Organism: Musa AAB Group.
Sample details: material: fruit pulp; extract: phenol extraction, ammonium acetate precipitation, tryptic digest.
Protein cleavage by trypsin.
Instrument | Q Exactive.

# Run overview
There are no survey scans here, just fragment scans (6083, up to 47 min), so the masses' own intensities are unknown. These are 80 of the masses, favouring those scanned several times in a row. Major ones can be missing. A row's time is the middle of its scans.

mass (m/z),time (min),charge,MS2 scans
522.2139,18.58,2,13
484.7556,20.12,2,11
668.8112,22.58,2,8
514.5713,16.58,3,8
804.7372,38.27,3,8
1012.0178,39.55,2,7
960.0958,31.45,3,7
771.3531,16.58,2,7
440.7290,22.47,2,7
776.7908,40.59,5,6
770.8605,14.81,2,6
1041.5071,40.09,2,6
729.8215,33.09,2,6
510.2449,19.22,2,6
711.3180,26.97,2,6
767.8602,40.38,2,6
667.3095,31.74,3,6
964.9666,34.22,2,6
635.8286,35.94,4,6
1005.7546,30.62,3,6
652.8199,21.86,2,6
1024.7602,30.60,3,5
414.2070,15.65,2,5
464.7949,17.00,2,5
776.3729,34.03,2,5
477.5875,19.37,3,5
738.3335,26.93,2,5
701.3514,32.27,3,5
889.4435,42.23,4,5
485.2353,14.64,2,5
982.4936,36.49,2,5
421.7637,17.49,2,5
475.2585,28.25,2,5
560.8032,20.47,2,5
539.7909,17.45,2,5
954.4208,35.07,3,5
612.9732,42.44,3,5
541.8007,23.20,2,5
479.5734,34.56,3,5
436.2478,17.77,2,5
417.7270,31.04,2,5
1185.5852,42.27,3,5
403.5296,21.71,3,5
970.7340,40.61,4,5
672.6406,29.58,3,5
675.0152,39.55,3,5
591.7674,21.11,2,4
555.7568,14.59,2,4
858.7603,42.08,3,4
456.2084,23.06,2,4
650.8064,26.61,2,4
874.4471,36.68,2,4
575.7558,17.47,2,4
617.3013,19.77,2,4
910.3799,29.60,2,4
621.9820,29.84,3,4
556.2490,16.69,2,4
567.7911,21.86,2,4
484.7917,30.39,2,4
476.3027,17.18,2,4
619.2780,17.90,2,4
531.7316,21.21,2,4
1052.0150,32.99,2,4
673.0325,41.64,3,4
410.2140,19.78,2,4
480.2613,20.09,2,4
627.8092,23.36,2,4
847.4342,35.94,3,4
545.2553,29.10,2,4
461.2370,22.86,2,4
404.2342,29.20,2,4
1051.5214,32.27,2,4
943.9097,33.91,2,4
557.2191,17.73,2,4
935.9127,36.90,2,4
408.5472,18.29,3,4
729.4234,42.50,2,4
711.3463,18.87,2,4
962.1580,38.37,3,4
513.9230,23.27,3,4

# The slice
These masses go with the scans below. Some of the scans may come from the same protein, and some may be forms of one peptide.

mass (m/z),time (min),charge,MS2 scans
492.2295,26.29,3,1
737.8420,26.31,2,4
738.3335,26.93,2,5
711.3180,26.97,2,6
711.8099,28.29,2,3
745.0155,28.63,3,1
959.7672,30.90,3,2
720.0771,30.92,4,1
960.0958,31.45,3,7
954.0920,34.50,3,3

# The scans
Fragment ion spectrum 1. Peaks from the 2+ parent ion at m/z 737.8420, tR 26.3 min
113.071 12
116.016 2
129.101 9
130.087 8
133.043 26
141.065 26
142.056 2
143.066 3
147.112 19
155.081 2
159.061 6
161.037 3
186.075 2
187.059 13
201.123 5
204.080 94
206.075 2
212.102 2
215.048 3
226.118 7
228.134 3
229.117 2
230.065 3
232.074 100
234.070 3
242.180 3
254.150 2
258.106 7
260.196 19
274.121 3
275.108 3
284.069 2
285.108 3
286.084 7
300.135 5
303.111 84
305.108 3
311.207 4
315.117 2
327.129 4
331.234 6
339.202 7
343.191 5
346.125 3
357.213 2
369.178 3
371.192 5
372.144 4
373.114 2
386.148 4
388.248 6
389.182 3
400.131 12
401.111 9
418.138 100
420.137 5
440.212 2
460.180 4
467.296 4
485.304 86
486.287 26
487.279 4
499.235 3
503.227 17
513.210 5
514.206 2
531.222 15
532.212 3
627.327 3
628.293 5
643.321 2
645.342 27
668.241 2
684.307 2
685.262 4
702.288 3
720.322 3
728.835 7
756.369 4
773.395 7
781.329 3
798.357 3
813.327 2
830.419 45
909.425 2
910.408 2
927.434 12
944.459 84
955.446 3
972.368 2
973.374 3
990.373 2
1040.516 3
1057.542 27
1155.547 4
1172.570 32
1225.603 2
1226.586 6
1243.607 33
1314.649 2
Hits:
- C(cam)AADINGQC(cam)PGALK	firm
Protein: (wild Malaysian banana) hypothetical protein (GSMUA_179380.1, A0A804JN51, Musa acuminata)
Peak identities:
* 232.074 = b2
* 418.138 = b4
* 204.080 = a2
* 485.304 = y5
* 303.111 = b3
* 944.459 = y9
* 830.419 = y8
* 1243.607 = y12
* 1172.570 = y11
* 1057.542 = y10
* 645.342 = y6
* 133.043 = a1
* 260.196 = y2
* 147.112 = y1
* 503.227 = a5
* 531.222 = b5
* 927.434 = y9-NH3
* 400.131 = b4-H2O
* 129.101 = y1-H2O
* 130.087 = y1-NH3
* 339.202 = int. PGAL
* 258.106 = int. AAD
* 728.835 = precursor-H2O²⁺
* 226.118 = int. PGA
* 773.395 = y7
* 331.234 = y3
* 1226.586 = y12-NH3
* 201.123 = int. DI-CO
* 371.192 = int. AADI
* 513.210 = b5-H2O
* 1155.547 = y11-NH3
* 685.262 = b7-NH3
* 756.369 = y7-NH3
* 386.148 = int. QC(cam)P
* 1040.516 = y10-NH3
* 228.134 = int. IN
* 702.288 = b7
* 990.373 = b9
* 1314.649 = y13
* 155.081 = int. PG
* 1225.603 = y12-H2O
* 229.117 = int. DI
* 972.368 = b9-H2O

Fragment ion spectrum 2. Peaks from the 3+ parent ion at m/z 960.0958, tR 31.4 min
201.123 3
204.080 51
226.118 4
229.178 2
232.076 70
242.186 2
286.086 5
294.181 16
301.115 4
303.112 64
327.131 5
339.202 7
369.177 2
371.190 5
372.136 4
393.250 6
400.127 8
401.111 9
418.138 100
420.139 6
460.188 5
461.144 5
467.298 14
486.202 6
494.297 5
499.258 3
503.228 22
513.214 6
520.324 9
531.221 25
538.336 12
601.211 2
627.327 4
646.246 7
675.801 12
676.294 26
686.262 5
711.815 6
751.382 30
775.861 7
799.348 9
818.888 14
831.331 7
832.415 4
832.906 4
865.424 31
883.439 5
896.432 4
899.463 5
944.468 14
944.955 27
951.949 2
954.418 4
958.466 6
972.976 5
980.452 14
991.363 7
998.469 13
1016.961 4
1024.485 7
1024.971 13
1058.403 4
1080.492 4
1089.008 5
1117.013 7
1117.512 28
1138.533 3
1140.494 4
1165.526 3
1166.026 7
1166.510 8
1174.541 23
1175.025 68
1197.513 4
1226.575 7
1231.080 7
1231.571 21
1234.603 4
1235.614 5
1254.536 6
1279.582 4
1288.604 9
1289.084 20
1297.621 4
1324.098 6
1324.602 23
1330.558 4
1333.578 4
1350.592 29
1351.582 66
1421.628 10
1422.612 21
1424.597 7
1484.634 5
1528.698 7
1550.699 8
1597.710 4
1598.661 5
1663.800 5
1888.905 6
Against scan 1, this peptide measures about 1403.60 Da heavier. Shared peaks include that scan's b2, b3, b4 and b5. Moved by the same mass: that scan's y1 to 1550.699 (y14 here), y2 to 1663.800 (y15 here), y5 to 1888.905 (y18 here).
Hits:
- C(cam)AADINGQC(cam)PGALKAPGGC(cam)N(deam)NPC(cam)TVFK	firm
Protein: (wild Malaysian banana) hypothetical protein (GSMUA_179380.1, A0A804JN51, Musa acuminata)
Peak identities:
* 418.138 = b4
* 232.076 = b2
* 1351.582 = y12
* 303.112 = b3
* 204.080 = a2
* 865.424 = y7
* 751.382 = y6
* 1117.512 = y21²⁺
* 944.955 = y18²⁺
* 676.294 = y12²⁺
* 531.221 = b5
* 1174.541 = y22²⁺
* 503.228 = a5
* 1422.612 = y13
* 294.181 = y2
* 980.452 = y8
* 467.298 = int. PGALK
* 1024.971 = y19²⁺
* 538.336 = int. PGALKA
* 1288.604 = y24²⁺
* 400.127 = b4-H2O
* 1550.699 = y14
* 339.202 = int. PGAL
* 1166.026 = y22-NH3²⁺
* 1231.080 = y23²⁺
* 775.861 = y14²⁺
* 711.815 = y13²⁺
* 1254.536 = y11
* 1324.098 = y25²⁺
* 1888.905 = y18
* 393.250 = y3
* 513.214 = b5-H2O
* 327.131 = int. N(deam)NP
* 371.190 = int. AADI
* 494.297 = y4
* 1089.008 = y20²⁺
* 1663.800 = y15
* 896.432 = y17²⁺
* 1080.492 = y20-NH3²⁺
* 1333.578 = y12-H2O
* 954.418 = precursor-NH3³⁺
* 372.136 = int. NPC(cam)
* 1279.582 = y24-H2O²⁺
* 1140.494 = y9
* 226.118 = int. PGA
* 1197.513 = y10
* 201.123 = int. TV
* 1165.526 = y22-H2O²⁺
* 242.186 = int. LK

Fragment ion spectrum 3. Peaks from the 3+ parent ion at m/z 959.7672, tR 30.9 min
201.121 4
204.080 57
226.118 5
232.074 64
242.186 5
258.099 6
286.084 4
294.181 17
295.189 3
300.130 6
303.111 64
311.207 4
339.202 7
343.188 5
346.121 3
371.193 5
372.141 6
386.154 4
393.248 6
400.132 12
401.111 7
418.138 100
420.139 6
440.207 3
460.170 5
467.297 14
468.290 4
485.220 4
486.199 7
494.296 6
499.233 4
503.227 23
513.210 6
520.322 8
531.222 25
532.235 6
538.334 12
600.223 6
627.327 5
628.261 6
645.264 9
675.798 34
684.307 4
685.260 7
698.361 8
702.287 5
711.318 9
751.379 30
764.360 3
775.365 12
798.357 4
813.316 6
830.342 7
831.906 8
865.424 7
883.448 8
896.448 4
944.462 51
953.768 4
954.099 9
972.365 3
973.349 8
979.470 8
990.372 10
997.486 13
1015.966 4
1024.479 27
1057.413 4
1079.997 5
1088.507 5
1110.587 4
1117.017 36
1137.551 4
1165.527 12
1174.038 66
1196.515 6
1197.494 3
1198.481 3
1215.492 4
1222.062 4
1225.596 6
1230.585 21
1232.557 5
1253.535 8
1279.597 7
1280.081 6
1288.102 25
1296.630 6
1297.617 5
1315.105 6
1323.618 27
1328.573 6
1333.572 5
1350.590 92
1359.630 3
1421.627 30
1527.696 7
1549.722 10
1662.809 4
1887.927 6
Relative to scan 2, this peptide measures about 0.99 Da lighter. Shared peaks include scan 2's b3, b4, b5, y2, y3, y4, y6 and y7. Moved by the same mass, divided by the ion's charge: scan 2's y8 to 979.470, y10 to 1196.515, y11 to 1253.535, y12 to 1350.590, y12²⁺ to 675.798.
Hits:
- C(cam)AADINGQC(cam)PGALKAPGGC(cam)NNPC(cam)TVFK	firm
Protein: (wild Malaysian banana) hypothetical protein (GSMUA_179380.1, A0A804JN51, Musa acuminata)
Peak identities:
* 418.138 = b4
* 1350.590 = y12
* 1174.038 = y22²⁺
* 303.111 = b3
* 232.074 = b2
* 204.080 = a2
* 944.462 = y18²⁺
* 1117.017 = y21²⁺
* 675.798 = y12²⁺
* 1421.627 = y13
* 751.379 = y6
* 1024.479 = y19²⁺
* 1323.618 = y25²⁺
* 1288.102 = y24²⁺
* 531.222 = b5
* 503.227 = a5
* 1230.585 = y23²⁺
* 294.181 = y2
* 467.297 = int. PGALK
* 538.334 = int. PGALKA
* 775.365 = y14²⁺
* 1165.527 = y22-NH3²⁺
* 400.132 = b4-H2O
* 1549.722 = y14
* 990.372 = b9
* 645.264 = b6
* 711.318 = y13²⁺
* 954.099 = precursor-NH3³⁺
* 979.470 = y8
* 1253.535 = y11
* 973.349 = b9-NH3
* 831.906 = y15²⁺
* 339.202 = int. PGAL
* 865.424 = y7
* 1527.696 = b15
* 830.342 = b8
* 685.260 = b7-NH3
* 494.296 = y4
* 813.316 = b8-NH3
* 393.248 = y3
* 1315.105 = y25-NH3²⁺
* 1887.927 = y18
* 1196.515 = y10
* 300.130 = int. NGQ
* 513.210 = b5-H2O
* 1328.573 = b13
* 226.118 = int. PGA
* 1088.507 = y20²⁺
* 702.287 = b7
* 242.186 = int. LK
* 1079.997 = y20-NH3²⁺
* 371.193 = int. AADI
* 1333.572 = y12-NH3
* 1662.809 = y15
* 953.768 = precursor-H2O³⁺
* 1015.966 = y19-NH3²⁺
* 1215.492 = b12
* 201.121 = int. TV
* 1222.062 = y23-NH3²⁺
* 972.365 = b9-H2O
* 764.360 = b15²⁺

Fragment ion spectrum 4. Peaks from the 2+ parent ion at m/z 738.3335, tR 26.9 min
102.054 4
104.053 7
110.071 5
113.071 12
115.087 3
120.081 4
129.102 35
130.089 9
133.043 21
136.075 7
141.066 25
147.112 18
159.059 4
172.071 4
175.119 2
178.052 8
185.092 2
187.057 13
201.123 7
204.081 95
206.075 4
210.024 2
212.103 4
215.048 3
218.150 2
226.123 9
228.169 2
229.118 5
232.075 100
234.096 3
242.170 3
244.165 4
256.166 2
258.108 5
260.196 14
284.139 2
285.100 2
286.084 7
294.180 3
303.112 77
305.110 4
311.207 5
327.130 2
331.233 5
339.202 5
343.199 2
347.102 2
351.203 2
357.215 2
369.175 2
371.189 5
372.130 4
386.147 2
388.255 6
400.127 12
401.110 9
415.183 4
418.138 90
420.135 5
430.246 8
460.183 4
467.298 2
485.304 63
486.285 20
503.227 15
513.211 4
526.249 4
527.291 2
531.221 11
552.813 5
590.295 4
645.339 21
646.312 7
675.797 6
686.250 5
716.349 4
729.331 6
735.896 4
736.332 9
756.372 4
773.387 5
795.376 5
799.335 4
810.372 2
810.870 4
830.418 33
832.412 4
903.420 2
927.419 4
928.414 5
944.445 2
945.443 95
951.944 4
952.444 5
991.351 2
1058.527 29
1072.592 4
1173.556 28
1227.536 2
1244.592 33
Against scan 1, the neutral mass is about 0.98 Da heavier. Shared peaks include scan 1's b4, b5, y1, y2, y3, y5, y6 and y8. Moved by the same mass: scan 1's b9 to 991.351, y9 to 945.443, y10 to 1058.527, y11 to 1173.556, y12 to 1244.592.
Hits:
- C(cam)AADIN(deam)GQC(cam)PGALK	firm
Protein: (wild Malaysian banana) hypothetical protein (GSMUA_179380.1, A0A804JN51, Musa acuminata)
Peak identities:
* 232.075 = b2
* 204.081 = a2
* 945.443 = y9
* 418.138 = b4
* 303.112 = b3
* 485.304 = y5
* 129.102 = y1-H2O
* 1244.592 = y12
* 830.418 = y8
* 1058.527 = y10
* 1173.556 = y11
* 133.043 = a1
* 645.339 = y6
* 147.112 = y1
* 503.227 = a5
* 260.196 = y2
* 400.127 = b4-H2O
* 531.221 = b5
* 201.123 = int. DI-CO
* 729.331 = precursor-H2O²⁺
* 388.255 = y4
* 928.414 = y9-NH3
* 331.233 = y3
* 371.189 = int. AADI
* 229.118 = int. DI
* 686.250 = b7-NH3
* 258.108 = int. AAD
* 339.202 = int. PGAL
* 415.183 = int. ADIN(deam)
* 756.372 = y7-NH3
* 513.211 = b5-H2O
* 991.351 = b9
* 285.100 = b3-H2O
* 386.147 = int. QC(cam)P

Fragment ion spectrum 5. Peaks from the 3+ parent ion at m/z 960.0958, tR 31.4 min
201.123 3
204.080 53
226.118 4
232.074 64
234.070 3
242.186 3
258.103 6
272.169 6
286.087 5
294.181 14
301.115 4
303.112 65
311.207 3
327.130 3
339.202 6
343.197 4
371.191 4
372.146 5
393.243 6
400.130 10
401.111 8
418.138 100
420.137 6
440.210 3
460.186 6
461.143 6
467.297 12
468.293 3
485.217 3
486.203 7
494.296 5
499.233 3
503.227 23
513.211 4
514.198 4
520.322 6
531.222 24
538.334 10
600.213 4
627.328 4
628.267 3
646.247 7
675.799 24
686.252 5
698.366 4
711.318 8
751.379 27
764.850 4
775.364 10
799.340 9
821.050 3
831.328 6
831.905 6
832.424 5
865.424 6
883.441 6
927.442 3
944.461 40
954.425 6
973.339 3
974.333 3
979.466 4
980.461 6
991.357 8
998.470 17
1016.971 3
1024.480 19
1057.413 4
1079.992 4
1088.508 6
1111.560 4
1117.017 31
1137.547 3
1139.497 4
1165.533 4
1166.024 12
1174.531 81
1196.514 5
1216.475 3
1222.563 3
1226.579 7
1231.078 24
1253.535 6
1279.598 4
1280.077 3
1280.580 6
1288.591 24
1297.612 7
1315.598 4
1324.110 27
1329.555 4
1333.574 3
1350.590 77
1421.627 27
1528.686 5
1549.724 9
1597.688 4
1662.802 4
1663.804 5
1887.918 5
The same precursor as scan 2 and at about the same time. A modification may sit on another residue here, which would move the fragments between the two sites. Recurring here: that scan's y2, y4, y6, y7, y22²⁺, y23²⁺, y24²⁺ and y25²⁺.
Hits:
- C(cam)AADIN(deam)GQC(cam)PGALKAPGGC(cam)NNPC(cam)TVFK	firm
Protein: (wild Malaysian banana) hypothetical protein (GSMUA_179380.1, A0A804JN51, Musa acuminata)
Peak identities:
* 418.138 = b4
* 1174.531 = y22²⁺
* 1350.590 = y12
* 303.112 = b3
* 232.074 = b2
* 204.080 = a2
* 944.461 = y18²⁺
* 1117.017 = y21²⁺
* 1421.627 = y13
* 751.379 = y6
* 1324.110 = y25²⁺
* 1288.591 = y24²⁺
* 531.222 = b5
* 675.799 = y12²⁺
* 1231.078 = y23²⁺
* 503.227 = a5
* 1024.480 = y19²⁺
* 294.181 = y2
* 1166.024 = y22-NH3²⁺
* 467.297 = int. PGALK
* 538.334 = int. PGALKA
* 775.364 = y14²⁺
* 400.130 = b4-H2O
* 1549.724 = y14
* 991.357 = b9
* 711.318 = y13²⁺
* 646.247 = b6
* 1253.535 = y11
* 831.328 = b8
* 831.905 = y15²⁺
* 865.424 = y7
* 461.143 = int. N(deam)GQC(cam)
* 1088.508 = y20²⁺
* 339.202 = int. PGAL
* 1280.580 = y24-NH3²⁺ M+1
* 954.425 = precursor-NH3³⁺
* 494.296 = y4
* 1528.686 = b15
* 1887.918 = y18
* 1196.514 = y10
* 1663.804 = y15 M+1
* 1079.992 = y20-NH3²⁺
* 513.211 = b5-H2O
* 979.466 = y8
* 226.118 = int. PGA
* 1165.533 = y22-H2O²⁺
* 371.191 = int. AADI
* 1329.555 = b13
* 1315.598 = y25-NH3²⁺
* 301.115 = int. N(deam)GQ
* 1662.802 = y15
* 764.850 = b15²⁺
* 1139.497 = y9
* 974.333 = b9-NH3
* 1280.077 = y24-NH3²⁺
* 1216.475 = b12
* 242.186 = int. LK
* 201.123 = int. TV
* 1333.574 = y12-NH3
* 1222.563 = y23-NH3²⁺

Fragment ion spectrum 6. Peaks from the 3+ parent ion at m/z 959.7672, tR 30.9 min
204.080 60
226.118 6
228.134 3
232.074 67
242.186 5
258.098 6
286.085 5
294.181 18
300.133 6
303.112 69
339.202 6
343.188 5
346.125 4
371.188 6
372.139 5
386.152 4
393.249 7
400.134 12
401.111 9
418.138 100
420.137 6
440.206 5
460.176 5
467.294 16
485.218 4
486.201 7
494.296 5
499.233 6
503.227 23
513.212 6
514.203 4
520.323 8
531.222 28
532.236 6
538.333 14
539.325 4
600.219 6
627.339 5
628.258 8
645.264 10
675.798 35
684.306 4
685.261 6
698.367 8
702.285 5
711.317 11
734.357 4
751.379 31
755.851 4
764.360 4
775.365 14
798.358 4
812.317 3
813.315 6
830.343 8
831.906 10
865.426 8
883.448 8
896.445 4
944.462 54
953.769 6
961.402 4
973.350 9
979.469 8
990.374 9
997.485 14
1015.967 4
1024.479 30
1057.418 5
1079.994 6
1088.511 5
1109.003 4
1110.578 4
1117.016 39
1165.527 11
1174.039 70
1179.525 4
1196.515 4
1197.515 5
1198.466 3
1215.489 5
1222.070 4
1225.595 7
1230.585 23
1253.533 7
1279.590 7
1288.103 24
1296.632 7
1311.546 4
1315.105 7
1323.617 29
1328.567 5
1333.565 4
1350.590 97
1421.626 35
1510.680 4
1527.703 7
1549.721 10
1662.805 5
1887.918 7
The same precursor as scan 3 and at about the same time. The peaks in common include scan 3's y18²⁺, y19²⁺, y20²⁺, y21²⁺, y22²⁺, y23²⁺, y24²⁺ and y25²⁺.
Hits:
- C(cam)AADINGQC(cam)PGALKAPGGC(cam)NNPC(cam)TVFK	firm
Protein: (wild Malaysian banana) hypothetical protein (GSMUA_179380.1, A0A804JN51, Musa acuminata)
Peak identities:
* 418.138 = b4
* 1350.590 = y12
* 1174.039 = y22²⁺
* 303.112 = b3
* 232.074 = b2
* 204.080 = a2
* 944.462 = y18²⁺
* 1117.016 = y21²⁺
* 1421.626 = y13
* 675.798 = y12²⁺
* 751.379 = y6
* 1024.479 = y19²⁺
* 1323.617 = y25²⁺
* 531.222 = b5
* 1288.103 = y24²⁺
* 503.227 = a5
* 1230.585 = y23²⁺
* 294.181 = y2
* 467.294 = int. PGALK
* 538.333 = int. PGALKA
* 775.365 = y14²⁺
* 1165.527 = y22-NH3²⁺
* 711.317 = y13²⁺
* 1549.721 = y14
* 831.906 = y15²⁺
* 645.264 = b6
* 973.350 = b9-NH3
* 990.374 = b9
* 865.426 = y7
* 979.469 = y8
* 830.343 = b8
* 1253.533 = y11
* 1887.918 = y18
* 1279.590 = y24-NH3²⁺
* 1315.105 = y25-NH3²⁺
* 393.249 = y3
* 1527.703 = b15
* 339.202 = int. PGAL
* 685.261 = b7-NH3
* 600.219 = int. PGGC(cam)NN
* 813.315 = b8-NH3
* 953.769 = precursor-H2O³⁺
* 1079.994 = y20-NH3²⁺
* 513.212 = b5-H2O
* 226.118 = int. PGA
* 1328.567 = b13
* 702.285 = b7
* 494.296 = y4
* 242.186 = int. LK
* 1197.515 = y10 M+1
* 1662.805 = y15
* 1088.511 = y20²⁺
* 1215.489 = b12
* 1196.515 = y10
* 764.360 = b15²⁺
* 1333.565 = y12-NH3
* 1015.967 = y19-NH3²⁺
* 734.357 = y6-NH3
* 1510.680 = b15-NH3
* 1222.070 = y23-NH3²⁺
* 1311.546 = b13-NH3
* 228.134 = int. IN
* 1198.466 = b12-NH3

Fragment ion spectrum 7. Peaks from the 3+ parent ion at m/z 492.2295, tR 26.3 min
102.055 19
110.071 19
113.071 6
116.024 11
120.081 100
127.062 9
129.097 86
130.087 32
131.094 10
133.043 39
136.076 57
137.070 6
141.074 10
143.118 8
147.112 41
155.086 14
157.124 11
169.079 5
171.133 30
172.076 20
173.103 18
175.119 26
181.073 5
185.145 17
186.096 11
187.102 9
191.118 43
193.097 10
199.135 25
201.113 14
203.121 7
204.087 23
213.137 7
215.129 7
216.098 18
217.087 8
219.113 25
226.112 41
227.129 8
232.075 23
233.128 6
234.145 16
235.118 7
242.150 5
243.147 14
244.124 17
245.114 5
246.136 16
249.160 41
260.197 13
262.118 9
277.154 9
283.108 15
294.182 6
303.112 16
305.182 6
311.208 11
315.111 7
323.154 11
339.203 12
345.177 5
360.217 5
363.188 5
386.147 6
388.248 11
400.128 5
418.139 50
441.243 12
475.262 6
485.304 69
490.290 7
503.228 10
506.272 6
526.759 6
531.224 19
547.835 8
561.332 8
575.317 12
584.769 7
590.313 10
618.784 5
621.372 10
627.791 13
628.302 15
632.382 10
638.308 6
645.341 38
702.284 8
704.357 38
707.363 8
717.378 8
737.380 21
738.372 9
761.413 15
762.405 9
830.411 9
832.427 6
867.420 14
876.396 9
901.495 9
The same neutral mass as scan 1, in a different charge state and at about the same time. Shared peaks include scan 1's b4, b5, b7, y1, y2, y5, y6 and y8.
Hits:
- C(cam)AADINGQC(cam)PGALK	firm
Protein: (wild Malaysian banana) hypothetical protein (GSMUA_179380.1, A0A804JN51, Musa acuminata)
Peak identities:
* 485.304 = y5
* 418.139 = b4
* 147.112 = y1
* 133.043 = a1
* 645.341 = y6
* 130.087 = y1-NH3
* 232.075 = b2
* 531.224 = b5
* 303.112 = b3
* 628.302 = y6-NH3
* 260.197 = y2
* 339.203 = int. PGAL
* 503.228 = a5
* 830.411 = y8
* 702.284 = b7
* 315.111 = int. C(cam)PG
* 386.147 = int. QC(cam)P
* 400.128 = b4-H2O
* 242.150 = int. GAL

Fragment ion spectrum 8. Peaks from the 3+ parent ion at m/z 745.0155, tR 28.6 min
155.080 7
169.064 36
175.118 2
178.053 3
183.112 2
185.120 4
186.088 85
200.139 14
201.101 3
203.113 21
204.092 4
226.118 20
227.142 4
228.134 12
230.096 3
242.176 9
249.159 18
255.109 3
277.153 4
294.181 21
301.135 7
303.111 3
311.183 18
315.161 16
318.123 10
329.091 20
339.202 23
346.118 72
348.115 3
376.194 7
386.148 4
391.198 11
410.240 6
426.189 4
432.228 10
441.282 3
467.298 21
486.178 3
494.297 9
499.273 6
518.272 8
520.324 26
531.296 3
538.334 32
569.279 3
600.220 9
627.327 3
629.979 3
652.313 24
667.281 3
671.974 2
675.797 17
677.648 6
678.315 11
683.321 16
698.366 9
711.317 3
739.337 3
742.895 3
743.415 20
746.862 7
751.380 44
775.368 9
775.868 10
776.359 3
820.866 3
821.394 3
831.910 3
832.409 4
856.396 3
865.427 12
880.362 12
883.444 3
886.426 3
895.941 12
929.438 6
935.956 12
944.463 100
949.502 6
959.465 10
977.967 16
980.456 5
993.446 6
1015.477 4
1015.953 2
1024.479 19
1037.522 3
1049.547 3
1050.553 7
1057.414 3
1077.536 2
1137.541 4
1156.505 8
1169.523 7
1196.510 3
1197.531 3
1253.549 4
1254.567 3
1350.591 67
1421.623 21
Compared with scan 3, the neutral mass is about 644.26 Da lighter. Shared peaks include that scan's y12, y12²⁺, y13, y13²⁺, y14²⁺, y15²⁺, y18²⁺ and y19²⁺. Shifted by that mass: that scan's b8 to 186.088 (b2 here), b9 to 346.118 (b3 here), b15 to 883.444 (b9 here).
Hits:
- GQC(cam)PGALKAPGGC(cam)NNPC(cam)TVFK	firm
Protein: (wild Malaysian banana) hypothetical protein (GSMUA_179380.1, A0A804JN51, Musa acuminata)
Peak identities:
* 944.463 = y18²⁺
* 186.088 = b2
* 346.118 = b3
* 1350.591 = y12
* 751.380 = y6
* 169.064 = b2-NH3
* 538.334 = int. PGALKA
* 339.202 = int. PGAL
* 1421.623 = y13
* 467.298 = int. PGALK
* 294.181 = y2
* 329.091 = b3-NH3
* 226.118 = int. PGA
* 1024.479 = y19²⁺
* 675.797 = y12²⁺
* 683.321 = y19³⁺
* 200.139 = int. KA
* 935.956 = y18-NH3²⁺
* 895.941 = y17²⁺
* 865.427 = y7
* 318.123 = a3
* 775.868 = y14²⁺ M+1
* 775.368 = y14²⁺
* 600.220 = int. PGGC(cam)NN
* 494.297 = y4
* 155.080 = int. PG
* 376.194 = y6²⁺
* 832.409 = y15²⁺ M+1
* 386.148 = int. QC(cam)P
* 1015.477 = y19-H2O²⁺
* 277.153 = y2-NH3
* 1253.549 = y11
* 831.910 = y15²⁺
* 1196.510 = y10
* 1254.567 = b13
* 739.337 = precursor-NH3³⁺
* 667.281 = b7-NH3
* 883.444 = b9
* 629.979 = y18³⁺
* 711.317 = y13²⁺
* 486.178 = int. C(cam)NNP
* 1037.522 = b11
* 1015.953 = y19-NH3²⁺

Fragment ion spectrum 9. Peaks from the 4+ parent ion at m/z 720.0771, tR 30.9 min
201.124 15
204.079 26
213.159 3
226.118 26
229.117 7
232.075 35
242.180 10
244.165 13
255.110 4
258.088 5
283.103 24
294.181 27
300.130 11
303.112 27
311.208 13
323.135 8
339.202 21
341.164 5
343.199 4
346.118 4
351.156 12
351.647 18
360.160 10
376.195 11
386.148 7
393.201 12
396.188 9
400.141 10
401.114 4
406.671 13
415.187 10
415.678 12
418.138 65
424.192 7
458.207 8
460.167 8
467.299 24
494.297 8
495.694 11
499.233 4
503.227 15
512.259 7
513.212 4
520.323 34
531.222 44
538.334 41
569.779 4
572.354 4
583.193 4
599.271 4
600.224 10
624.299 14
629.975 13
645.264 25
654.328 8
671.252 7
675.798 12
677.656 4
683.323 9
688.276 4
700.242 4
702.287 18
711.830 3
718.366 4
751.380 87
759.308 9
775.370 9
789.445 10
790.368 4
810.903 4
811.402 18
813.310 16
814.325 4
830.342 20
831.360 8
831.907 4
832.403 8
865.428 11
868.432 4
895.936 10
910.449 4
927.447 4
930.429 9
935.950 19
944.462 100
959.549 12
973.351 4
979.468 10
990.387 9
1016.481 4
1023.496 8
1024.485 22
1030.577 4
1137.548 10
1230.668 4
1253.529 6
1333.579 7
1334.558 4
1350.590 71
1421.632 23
Same neutral mass as scan 3, in a different charge state and at about the same time. The peaks in common include that scan's y11, y12, y12²⁺, y13, y14²⁺, y15²⁺, y18²⁺ and y19²⁺.
Hits:
- C(cam)AADINGQC(cam)PGALKAPGGC(cam)NNPC(cam)TVFK	firm
Protein: (wild Malaysian banana) hypothetical protein (GSMUA_179380.1, A0A804JN51, Musa acuminata)
Peak identities:
* 944.462 = y18²⁺
* 751.380 = y6
* 1350.590 = y12
* 418.138 = b4
* 531.222 = b5
* 538.334 = int. PGALKA
* 232.075 = b2
* 303.112 = b3
* 294.181 = y2
* 204.079 = a2
* 226.118 = int. PGA
* 645.264 = b6
* 467.299 = int. PGALK
* 1421.632 = y13
* 1024.485 = y19²⁺
* 339.202 = int. PGAL
* 830.342 = b8
* 935.950 = y18-NH3²⁺
* 702.287 = b7
* 201.124 = int. TV
* 503.227 = a5
* 629.975 = y18³⁺
* 675.798 = y12²⁺
* 300.130 = int. NGQ
* 865.428 = y7
* 376.195 = y6²⁺
* 895.936 = y17²⁺
* 979.468 = y8
* 775.370 = y14²⁺
* 683.323 = y19³⁺
* 458.207 = int. PC(cam)TV
* 494.297 = y4
* 654.328 = y5
* 832.403 = y15²⁺ M+1
* 229.117 = int. DI
* 386.148 = int. QC(cam)P
* 1253.529 = y11
* 258.088 = int. C(cam)P
* 831.907 = y15²⁺
* 346.118 = int. GQC(cam)
* 513.212 = b5-H2O
* 973.351 = b9-NH3

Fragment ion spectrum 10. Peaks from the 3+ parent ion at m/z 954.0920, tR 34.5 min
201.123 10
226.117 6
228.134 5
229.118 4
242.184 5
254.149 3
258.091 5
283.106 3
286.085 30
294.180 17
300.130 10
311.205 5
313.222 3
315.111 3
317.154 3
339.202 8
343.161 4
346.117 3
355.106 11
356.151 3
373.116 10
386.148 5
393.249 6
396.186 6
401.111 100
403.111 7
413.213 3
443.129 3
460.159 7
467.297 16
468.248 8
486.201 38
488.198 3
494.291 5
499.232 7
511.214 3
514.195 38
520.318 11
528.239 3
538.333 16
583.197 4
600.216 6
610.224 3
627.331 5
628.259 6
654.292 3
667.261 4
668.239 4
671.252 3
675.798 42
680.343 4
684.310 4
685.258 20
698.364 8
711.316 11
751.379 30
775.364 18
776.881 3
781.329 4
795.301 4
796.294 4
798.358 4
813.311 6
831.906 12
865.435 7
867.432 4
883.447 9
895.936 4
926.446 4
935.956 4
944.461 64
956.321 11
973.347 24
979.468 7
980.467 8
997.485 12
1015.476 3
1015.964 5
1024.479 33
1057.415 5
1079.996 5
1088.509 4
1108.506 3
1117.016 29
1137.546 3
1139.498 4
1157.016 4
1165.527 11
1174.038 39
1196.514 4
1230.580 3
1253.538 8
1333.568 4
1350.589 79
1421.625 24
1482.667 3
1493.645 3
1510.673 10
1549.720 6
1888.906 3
Compared with scan 9, this peptide measures about 17.03 Da lighter. The peaks in common include that scan's y12, y12²⁺, y13, y14²⁺, y15²⁺, y17²⁺, y18²⁺ and y19²⁺. Moved by the same mass: that scan's b3 to 286.085, b4 to 401.111, b5 to 514.195, b7 to 685.258, b8 to 813.311.
Hits:
- C(pyrocam)AADINGQC(cam)PGALKAPGGC(cam)NNPC(cam)TVFK	fair
Protein: (wild Malaysian banana) hypothetical protein (GSMUA_179380.1, A0A804JN51, Musa acuminata), if the peptide is right
Peak identities:
* 401.111 = b4
* 1350.589 = y12
* 944.461 = y18²⁺
* 675.798 = y12²⁺
* 1174.038 = y22²⁺
* 514.195 = b5
* 486.201 = a5
* 1024.479 = y19²⁺
* 751.379 = y6
* 286.085 = b3
* 1117.016 = y21²⁺
* 973.347 = b9
* 1421.625 = y13
* 685.258 = b7
* 775.364 = y14²⁺
* 294.180 = y2
* 467.297 = int. PGALK
* 538.333 = int. PGALKA
* 831.906 = y15²⁺
* 1165.527 = y22-NH3²⁺
* 711.316 = y13²⁺
* 956.321 = b9-NH3
* 1510.673 = b15
* 373.116 = a4
* 300.130 = int. NGQ
* 201.123 = int. TV
* 339.202 = int. PGAL
* 1253.538 = y11
* 980.467 = y8 M+1
* 979.468 = y8
* 460.159 = int. NGQC(cam)
* 226.117 = int. PGA
* 393.249 = y3
* 813.311 = b8
* 600.216 = int. PGGC(cam)NN
* 1549.720 = y14
* 494.291 = y4
* 1079.996 = y20-NH3²⁺
* 228.134 = int. IN
* 258.091 = a3
* 386.148 = int. QC(cam)P
* 242.184 = int. LK
* 1015.964 = y19-NH3²⁺
* 343.161 = int. DIN
* 796.294 = b8-NH3
* 895.936 = y17²⁺
* 1196.514 = y10
* 935.956 = y18-NH3²⁺
* 229.118 = int. DI
* 867.432 = y16²⁺
* 668.239 = b7-NH3
* 1088.509 = y20²⁺
* 1333.568 = y12-NH3
* 795.301 = b8-H2O
* 1139.498 = y9
* 1230.580 = y23²⁺
* 1493.645 = b15-NH3
* 346.117 = int. GQC(cam)
* 313.222 = int. ALK
* 1108.506 = y21-NH3²⁺
* 315.111 = int. C(cam)PG
* 610.224 = b6-H2O
* 1015.476 = y19-H2O²⁺
* 413.213 = int. INGQ

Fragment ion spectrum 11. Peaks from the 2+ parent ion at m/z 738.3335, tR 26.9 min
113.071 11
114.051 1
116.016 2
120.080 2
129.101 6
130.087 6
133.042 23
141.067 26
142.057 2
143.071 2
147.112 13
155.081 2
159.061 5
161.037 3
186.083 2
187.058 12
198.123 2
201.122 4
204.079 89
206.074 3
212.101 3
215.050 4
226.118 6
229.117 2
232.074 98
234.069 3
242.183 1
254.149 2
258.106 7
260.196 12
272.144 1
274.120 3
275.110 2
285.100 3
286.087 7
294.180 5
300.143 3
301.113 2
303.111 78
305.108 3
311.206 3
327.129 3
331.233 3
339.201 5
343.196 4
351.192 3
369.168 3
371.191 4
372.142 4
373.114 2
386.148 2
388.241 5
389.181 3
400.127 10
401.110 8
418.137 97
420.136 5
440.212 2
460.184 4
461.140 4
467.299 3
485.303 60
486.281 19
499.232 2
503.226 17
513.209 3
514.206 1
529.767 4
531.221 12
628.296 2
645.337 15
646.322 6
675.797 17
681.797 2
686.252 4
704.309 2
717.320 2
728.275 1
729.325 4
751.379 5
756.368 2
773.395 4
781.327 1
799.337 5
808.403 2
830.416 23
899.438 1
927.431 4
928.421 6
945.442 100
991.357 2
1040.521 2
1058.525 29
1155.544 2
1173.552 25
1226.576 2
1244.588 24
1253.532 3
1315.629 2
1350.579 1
The same precursor as scan 4 and at about the same time. Recurring here: scan 4's y3, y5, y6, y8, y9, y10, y11 and y12.
Hits:
- C(cam)AADIN(deam)GQC(cam)PGALK	firm
Protein: (wild Malaysian banana) hypothetical protein (GSMUA_179380.1, A0A804JN51, Musa acuminata)
Peak identities:
* 945.442 = y9
* 232.074 = b2
* 418.137 = b4
* 204.079 = a2
* 303.111 = b3
* 485.303 = y5
* 1058.525 = y10
* 1173.552 = y11
* 1244.588 = y12
* 133.042 = a1
* 830.416 = y8
* 503.226 = a5
* 645.337 = y6
* 147.112 = y1
* 531.221 = b5
* 260.196 = y2
* 400.127 = b4-H2O
* 258.106 = int. AAD
* 130.087 = y1-NH3
* 129.101 = y1-H2O
* 226.118 = int. PGA
* 928.421 = y9-NH3
* 339.201 = int. PGAL
* 371.191 = int. AADI
* 729.325 = precursor-H2O²⁺
* 529.767 = y10²⁺
* 201.122 = int. DI-CO
* 461.140 = int. N(deam)GQC(cam)
* 773.395 = y7
* 331.233 = y3
* 513.209 = b5-H2O
* 285.100 = b3-H2O
* 756.368 = y7-NH3
* 1226.576 = y12-H2O
* 301.113 = int. N(deam)GQ
* 386.148 = int. QC(cam)P
* 1155.544 = y11-H2O
* 155.081 = int. PG
* 991.357 = b9
* 229.117 = int. DI
* 1315.629 = y13
* 242.183 = y2-H2O

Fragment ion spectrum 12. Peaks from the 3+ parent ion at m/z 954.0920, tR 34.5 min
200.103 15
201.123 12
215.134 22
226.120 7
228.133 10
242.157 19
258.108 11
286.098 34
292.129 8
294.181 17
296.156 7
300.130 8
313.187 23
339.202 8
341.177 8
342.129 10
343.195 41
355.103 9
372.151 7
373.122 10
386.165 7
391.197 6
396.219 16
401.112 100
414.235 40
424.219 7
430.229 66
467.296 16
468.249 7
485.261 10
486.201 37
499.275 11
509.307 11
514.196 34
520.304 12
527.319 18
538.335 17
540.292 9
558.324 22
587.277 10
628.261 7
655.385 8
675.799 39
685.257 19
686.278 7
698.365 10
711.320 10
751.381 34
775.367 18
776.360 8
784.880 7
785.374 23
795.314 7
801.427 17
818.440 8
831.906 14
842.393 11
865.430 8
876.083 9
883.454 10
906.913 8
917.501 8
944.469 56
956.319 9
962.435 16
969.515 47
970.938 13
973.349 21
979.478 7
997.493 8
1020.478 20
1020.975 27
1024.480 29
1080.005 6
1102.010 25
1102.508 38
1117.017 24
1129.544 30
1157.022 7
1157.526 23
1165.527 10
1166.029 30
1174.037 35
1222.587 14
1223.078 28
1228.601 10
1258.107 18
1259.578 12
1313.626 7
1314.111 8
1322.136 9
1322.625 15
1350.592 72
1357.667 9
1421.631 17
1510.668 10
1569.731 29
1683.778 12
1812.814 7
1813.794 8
Compared with scan 9, this peptide measures about 17.03 Da lighter. The peaks in common include scan 9's y7, y12, y12²⁺, y13, y14²⁺, y15²⁺, y18²⁺ and y19²⁺. Moved by the same mass: that scan's b4 to 401.112, b5 to 514.196, b7 to 685.257.
Hits:
- C(pyrocam)AADINGQC(cam)PGALKAPGGC(cam)NNPC(cam)TVFK	fair
Protein: (wild Malaysian banana) hypothetical protein (GSMUA_179380.1, A0A804JN51, Musa acuminata), if the peptide is right
Peak identities:
* 401.112 = b4
* 1350.592 = y12
* 944.469 = y18²⁺
* 675.799 = y12²⁺
* 486.201 = a5
* 1174.037 = y22²⁺
* 514.196 = b5
* 751.381 = y6
* 1024.480 = y19²⁺
* 1117.017 = y21²⁺
* 973.349 = b9
* 685.257 = b7
* 775.367 = y14²⁺
* 538.335 = int. PGALKA
* 1421.631 = y13
* 294.181 = y2
* 467.296 = int. PGALK
* 962.435 = y8-NH3
* 831.906 = y15²⁺
* 258.108 = int. AAD
* 1510.668 = b15
* 1165.527 = y22-NH3²⁺
* 711.320 = y13²⁺
* 956.319 = b9-NH3
* 339.202 = int. PGAL
* 300.130 = int. NGQ
* 865.430 = y7
* 226.120 = int. PGA
* 795.314 = b8-H2O
* 1080.005 = y20-NH3²⁺

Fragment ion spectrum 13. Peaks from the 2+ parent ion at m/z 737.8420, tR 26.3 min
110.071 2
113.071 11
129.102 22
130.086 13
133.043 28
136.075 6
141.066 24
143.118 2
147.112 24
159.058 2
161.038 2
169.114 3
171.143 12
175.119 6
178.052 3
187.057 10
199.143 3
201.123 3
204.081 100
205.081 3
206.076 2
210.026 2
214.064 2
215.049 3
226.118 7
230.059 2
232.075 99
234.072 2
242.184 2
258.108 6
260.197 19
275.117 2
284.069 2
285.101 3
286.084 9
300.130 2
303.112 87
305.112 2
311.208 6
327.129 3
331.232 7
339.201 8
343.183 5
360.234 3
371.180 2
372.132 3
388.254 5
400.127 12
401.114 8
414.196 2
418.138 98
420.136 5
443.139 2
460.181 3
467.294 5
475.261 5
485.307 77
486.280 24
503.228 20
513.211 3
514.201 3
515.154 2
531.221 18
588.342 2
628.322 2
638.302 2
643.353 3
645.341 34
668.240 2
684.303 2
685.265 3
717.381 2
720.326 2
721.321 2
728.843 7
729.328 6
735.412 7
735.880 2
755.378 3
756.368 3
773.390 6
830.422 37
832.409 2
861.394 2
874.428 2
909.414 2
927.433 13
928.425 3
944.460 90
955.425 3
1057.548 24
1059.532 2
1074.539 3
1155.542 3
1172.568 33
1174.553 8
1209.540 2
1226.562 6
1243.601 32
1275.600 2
Same precursor as scan 1 and at about the same time. Recurring here: that scan's y5, y6, y7, y8, y9, y10, y11 and y12.
Hits:
- C(cam)AADINGQC(cam)PGALK	firm
Protein: (wild Malaysian banana) hypothetical protein (GSMUA_179380.1, A0A804JN51, Musa acuminata)
Peak identities:
* 204.081 = a2
* 232.075 = b2
* 418.138 = b4
* 944.460 = y9
* 303.112 = b3
* 485.307 = y5
* 830.422 = y8
* 645.341 = y6
* 1172.568 = y11
* 1243.601 = y12
* 133.043 = a1
* 1057.548 = y10
* 147.112 = y1
* 129.102 = y1-H2O
* 503.228 = a5
* 260.197 = y2
* 531.221 = b5
* 927.433 = y9-NH3
* 130.086 = y1-NH3
* 400.127 = b4-H2O
* 339.201 = int. PGAL
* 331.232 = y3
* 728.843 = precursor-H2O²⁺
* 226.118 = int. PGA
* 773.390 = y7
* 258.108 = int. AAD
* 729.328 = precursor-NH3²⁺
* 388.254 = y4
* 1155.542 = y11-NH3
* 285.101 = b3-H2O
* 685.265 = b7-NH3
* 513.211 = b5-H2O
* 756.368 = y7-NH3
* 205.081 = a2 M+1
* 300.130 = int. NGQ
* 414.196 = int. ADIN
* 214.064 = b2-H2O
* 275.117 = a3
* 242.184 = y2-H2O

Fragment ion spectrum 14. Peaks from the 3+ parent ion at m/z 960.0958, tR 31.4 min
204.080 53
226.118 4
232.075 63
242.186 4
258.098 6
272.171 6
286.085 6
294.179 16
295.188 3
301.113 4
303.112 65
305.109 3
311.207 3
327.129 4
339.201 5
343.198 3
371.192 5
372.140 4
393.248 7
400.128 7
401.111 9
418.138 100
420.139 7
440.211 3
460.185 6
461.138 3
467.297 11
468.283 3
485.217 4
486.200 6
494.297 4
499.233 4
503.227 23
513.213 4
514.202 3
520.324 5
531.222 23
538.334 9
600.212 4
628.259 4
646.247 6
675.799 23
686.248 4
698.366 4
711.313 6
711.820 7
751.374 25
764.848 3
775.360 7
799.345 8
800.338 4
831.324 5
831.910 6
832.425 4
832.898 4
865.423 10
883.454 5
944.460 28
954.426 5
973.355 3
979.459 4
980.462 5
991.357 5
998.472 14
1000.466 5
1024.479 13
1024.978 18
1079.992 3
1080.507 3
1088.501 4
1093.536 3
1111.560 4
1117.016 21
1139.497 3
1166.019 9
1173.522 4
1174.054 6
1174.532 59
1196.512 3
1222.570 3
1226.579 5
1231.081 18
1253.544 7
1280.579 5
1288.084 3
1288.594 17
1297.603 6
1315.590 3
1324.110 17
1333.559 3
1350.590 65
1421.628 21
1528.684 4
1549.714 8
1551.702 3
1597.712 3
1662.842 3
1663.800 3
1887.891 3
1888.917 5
The same precursor as scan 2 and at about the same time. A modification may sit on another residue here, which would move the fragments between the two sites. Recurring here: scan 2's y3, y4, y6, y7, y22²⁺, y23²⁺, y24²⁺ and y25²⁺.
Hits:
- C(cam)AADIN(deam)GQC(cam)PGALKAPGGC(cam)NNPC(cam)TVFK	firm
Protein: (wild Malaysian banana) hypothetical protein (GSMUA_179380.1, A0A804JN51, Musa acuminata)
Peak identities:
* 418.138 = b4
* 1350.590 = y12
* 303.112 = b3
* 232.075 = b2
* 1174.532 = y22²⁺
* 204.080 = a2
* 944.460 = y18²⁺
* 751.374 = y6
* 531.222 = b5
* 503.227 = a5
* 675.799 = y12²⁺
* 1117.016 = y21²⁺
* 1421.628 = y13
* 1231.081 = y23²⁺
* 1024.978 = y19²⁺ M+1
* 1324.110 = y25²⁺
* 1288.594 = y24²⁺
* 294.179 = y2
* 1024.479 = y19²⁺
* 467.297 = int. PGALK
* 865.423 = y7
* 1166.019 = y22-NH3²⁺
* 538.334 = int. PGALKA
* 1549.714 = y14
* 1253.544 = y11
* 400.128 = b4-H2O
* 775.360 = y14²⁺
* 711.820 = y13²⁺ M+1
* 393.248 = y3
* 831.910 = y15²⁺
* 646.247 = b6
* 711.313 = y13²⁺
* 339.201 = int. PGAL
* 954.426 = precursor-NH3³⁺
* 980.462 = y8 M+1
* 371.192 = int. AADI
* 831.324 = b8
* 991.357 = b9
* 494.297 = y4
* 979.459 = y8
* 513.213 = b5-H2O
* 226.118 = int. PGA
* 1528.684 = b15
* 301.113 = int. N(deam)GQ
* 686.248 = b7-NH3
* 242.186 = int. LK
* 1088.501 = y20²⁺
* 1139.497 = y9
* 1887.891 = y18
* 1333.559 = y12-NH3
* 1222.570 = y23-NH3²⁺
* 1079.992 = y20-NH3²⁺
* 764.848 = b15²⁺
* 1315.590 = y25-NH3²⁺
* 1196.512 = y10
* 973.355 = b9-H2O

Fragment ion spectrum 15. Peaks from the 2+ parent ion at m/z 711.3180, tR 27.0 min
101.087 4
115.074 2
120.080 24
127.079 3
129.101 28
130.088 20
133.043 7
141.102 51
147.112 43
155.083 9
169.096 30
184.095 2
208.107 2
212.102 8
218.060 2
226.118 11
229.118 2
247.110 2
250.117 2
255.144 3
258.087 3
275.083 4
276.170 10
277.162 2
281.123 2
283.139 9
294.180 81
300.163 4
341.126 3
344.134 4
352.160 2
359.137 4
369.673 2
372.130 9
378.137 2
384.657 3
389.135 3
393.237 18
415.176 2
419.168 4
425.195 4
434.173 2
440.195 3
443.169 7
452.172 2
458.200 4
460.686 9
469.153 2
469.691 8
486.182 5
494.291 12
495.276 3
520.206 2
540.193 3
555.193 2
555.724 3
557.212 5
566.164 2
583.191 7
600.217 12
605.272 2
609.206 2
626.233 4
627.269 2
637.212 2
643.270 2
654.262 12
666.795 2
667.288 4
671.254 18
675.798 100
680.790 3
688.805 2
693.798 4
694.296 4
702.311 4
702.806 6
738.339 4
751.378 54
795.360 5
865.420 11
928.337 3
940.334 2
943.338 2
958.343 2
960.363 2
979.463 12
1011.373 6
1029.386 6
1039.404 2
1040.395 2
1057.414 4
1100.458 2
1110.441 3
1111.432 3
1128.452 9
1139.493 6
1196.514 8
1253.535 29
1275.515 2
Compared with scan 8, this peptide measures about 811.40 Da lighter. Recurring here: that scan's y2, y4, y6, y7, y10, y11 and y12²⁺. Shifted by that mass: scan 8's b11 to 226.118 (b3 here), b13 to 443.169 (b5 here).
Hits:
- APGGC(cam)NNPC(cam)TVFK	firm
Protein: (wild Malaysian banana) hypothetical protein (GSMUA_179380.1, A0A804JN51, Musa acuminata)
Peak identities:
* 675.798 = y12²⁺
* 294.180 = y2
* 751.378 = y6
* 141.102 = a2
* 147.112 = y1
* 169.096 = b2
* 1253.535 = y11
* 129.101 = y1-H2O
* 120.080 = immonium F
* 130.088 = y1-NH3
* 671.254 = b7
* 979.463 = y8
* 600.217 = int. PGGC(cam)NN
* 494.291 = y4
* 865.420 = y7
* 226.118 = b3
* 276.170 = y2-H2O
* 283.139 = b4
* 1128.452 = b11
* 372.130 = int. NPC(cam)
* 212.102 = int. NP
* 1196.514 = y10
* 133.043 = immonium C(cam)
* 443.169 = b5
* 702.806 = precursor-NH3²⁺
* 1139.493 = y9
* 1011.373 = b10-H2O
* 1029.386 = b10
* 557.212 = b6
* 667.288 = y12-NH3²⁺
* 702.311 = precursor-H2O²⁺
* 359.137 = int. PC(cam)T
* 255.144 = a4
* 1111.432 = b11-NH3
* 1110.441 = b11-H2O
* 341.126 = int. PC(cam)T-H2O
* 928.337 = b9
* 258.087 = int. PC(cam)
* 415.176 = a5
* 1275.515 = b12
* 666.795 = y12-H2O²⁺
* 627.269 = y11²⁺
* 1100.458 = a11
* 218.060 = int. GC(cam)
* 605.272 = int. PC(cam)TVF
* 208.107 = b3-H2O

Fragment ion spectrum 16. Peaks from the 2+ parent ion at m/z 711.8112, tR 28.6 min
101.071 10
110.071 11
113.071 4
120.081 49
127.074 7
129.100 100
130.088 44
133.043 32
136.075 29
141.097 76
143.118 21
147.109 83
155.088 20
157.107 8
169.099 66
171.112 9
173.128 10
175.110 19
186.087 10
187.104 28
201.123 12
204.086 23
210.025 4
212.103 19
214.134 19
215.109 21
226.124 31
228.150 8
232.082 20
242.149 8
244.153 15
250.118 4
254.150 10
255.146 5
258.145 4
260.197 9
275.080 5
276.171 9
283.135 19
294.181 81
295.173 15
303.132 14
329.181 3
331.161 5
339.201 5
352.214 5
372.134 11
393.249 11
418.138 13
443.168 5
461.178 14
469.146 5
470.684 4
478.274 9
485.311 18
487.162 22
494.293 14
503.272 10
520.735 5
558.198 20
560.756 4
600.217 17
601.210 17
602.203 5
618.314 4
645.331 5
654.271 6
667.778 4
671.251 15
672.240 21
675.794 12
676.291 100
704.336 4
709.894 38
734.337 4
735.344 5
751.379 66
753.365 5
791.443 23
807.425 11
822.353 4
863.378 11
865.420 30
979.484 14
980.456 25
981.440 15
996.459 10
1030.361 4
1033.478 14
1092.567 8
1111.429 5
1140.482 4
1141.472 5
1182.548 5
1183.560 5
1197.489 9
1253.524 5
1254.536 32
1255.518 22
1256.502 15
Against scan 15, the neutral mass is about 0.99 Da heavier. Shared peaks include scan 15's b2, b4, b5, y2, y4, y6 and y7. Moved by the same mass: that scan's b6 to 558.198, b7 to 672.240, b10 to 1030.361, y8 to 980.456, y9 to 1140.482.
Hits:
- APGGC(cam)N(deam)NPC(cam)TVFK	firm
Protein: (wild Malaysian banana) hypothetical protein (GSMUA_179380.1, A0A804JN51, Musa acuminata)
Peak identities:
* 676.291 = y12²⁺
* 129.100 = y1-H2O
* 294.181 = y2
* 169.099 = b2
* 751.379 = y6
* 120.081 = immonium F
* 130.088 = y1-NH3
* 133.043 = immonium C(cam)
* 1254.536 = y11
* 865.420 = y7
* 980.456 = y8
* 487.162 = int. C(cam)N(deam)NP
* 672.240 = b7
* 558.198 = b6
* 212.103 = int. PGG
* 283.135 = b4
* 494.293 = y4
* 393.249 = y3
* 372.134 = int. NPC(cam)
* 1197.489 = y10
* 276.171 = y2-H2O
* 275.080 = int. GGC(cam)
* 255.146 = a4
* 1111.429 = b11-H2O
* 443.168 = b5
* 1140.482 = y9
* 1030.361 = b10
* 667.778 = y12-NH3²⁺

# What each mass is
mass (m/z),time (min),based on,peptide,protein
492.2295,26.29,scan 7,C(cam)AADINGQC(cam)PGALK,(wild Malaysian banana) hypothetical protein (A0A804JN51)
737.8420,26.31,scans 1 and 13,C(cam)AADINGQC(cam)PGALK,(wild Malaysian banana) hypothetical protein (A0A804JN51)
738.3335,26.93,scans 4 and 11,C(cam)AADIN(deam)GQC(cam)PGALK,(wild Malaysian banana) hypothetical protein (A0A804JN51)
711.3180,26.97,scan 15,APGGC(cam)NNPC(cam)TVFK,(wild Malaysian banana) hypothetical protein (A0A804JN51)
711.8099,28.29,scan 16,APGGC(cam)N(deam)NPC(cam)TVFK,(wild Malaysian banana) hypothetical protein (A0A804JN51)
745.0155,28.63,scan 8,GQC(cam)PGALKAPGGC(cam)NNPC(cam)TVFK,(wild Malaysian banana) hypothetical protein (A0A804JN51)
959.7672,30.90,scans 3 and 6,C(cam)AADINGQC(cam)PGALKAPGGC(cam)NNPC(cam)TVFK,(wild Malaysian banana) hypothetical protein (A0A804JN51)
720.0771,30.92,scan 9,C(cam)AADINGQC(cam)PGALKAPGGC(cam)NNPC(cam)TVFK,(wild Malaysian banana) hypothetical protein (A0A804JN51)
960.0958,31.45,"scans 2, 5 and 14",C(cam)AADIN(deam)GQC(cam)PGALKAPGGC(cam)NNPC(cam)TVFK,(wild Malaysian banana) hypothetical protein (A0A804JN51)
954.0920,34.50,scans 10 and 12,C(pyrocam)AADINGQC(cam)PGALKAPGGC(cam)NNPC(cam)TVFK (uncertain),"(wild Malaysian banana) hypothetical protein (A0A804JN51), if the peptide is right"

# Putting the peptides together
- Scans 1, 2, 3, 4, 5, 6, 7, 8, 9, 11, 13, 14, 15 and 16: 4 peptides of (wild Malaysian banana) hypothetical protein (GSMUA_179380.1, A0A804JN51, Musa acuminata). These scans cover residues 147-173 of its 226 residues. Scans 10 and 12 may belong here too.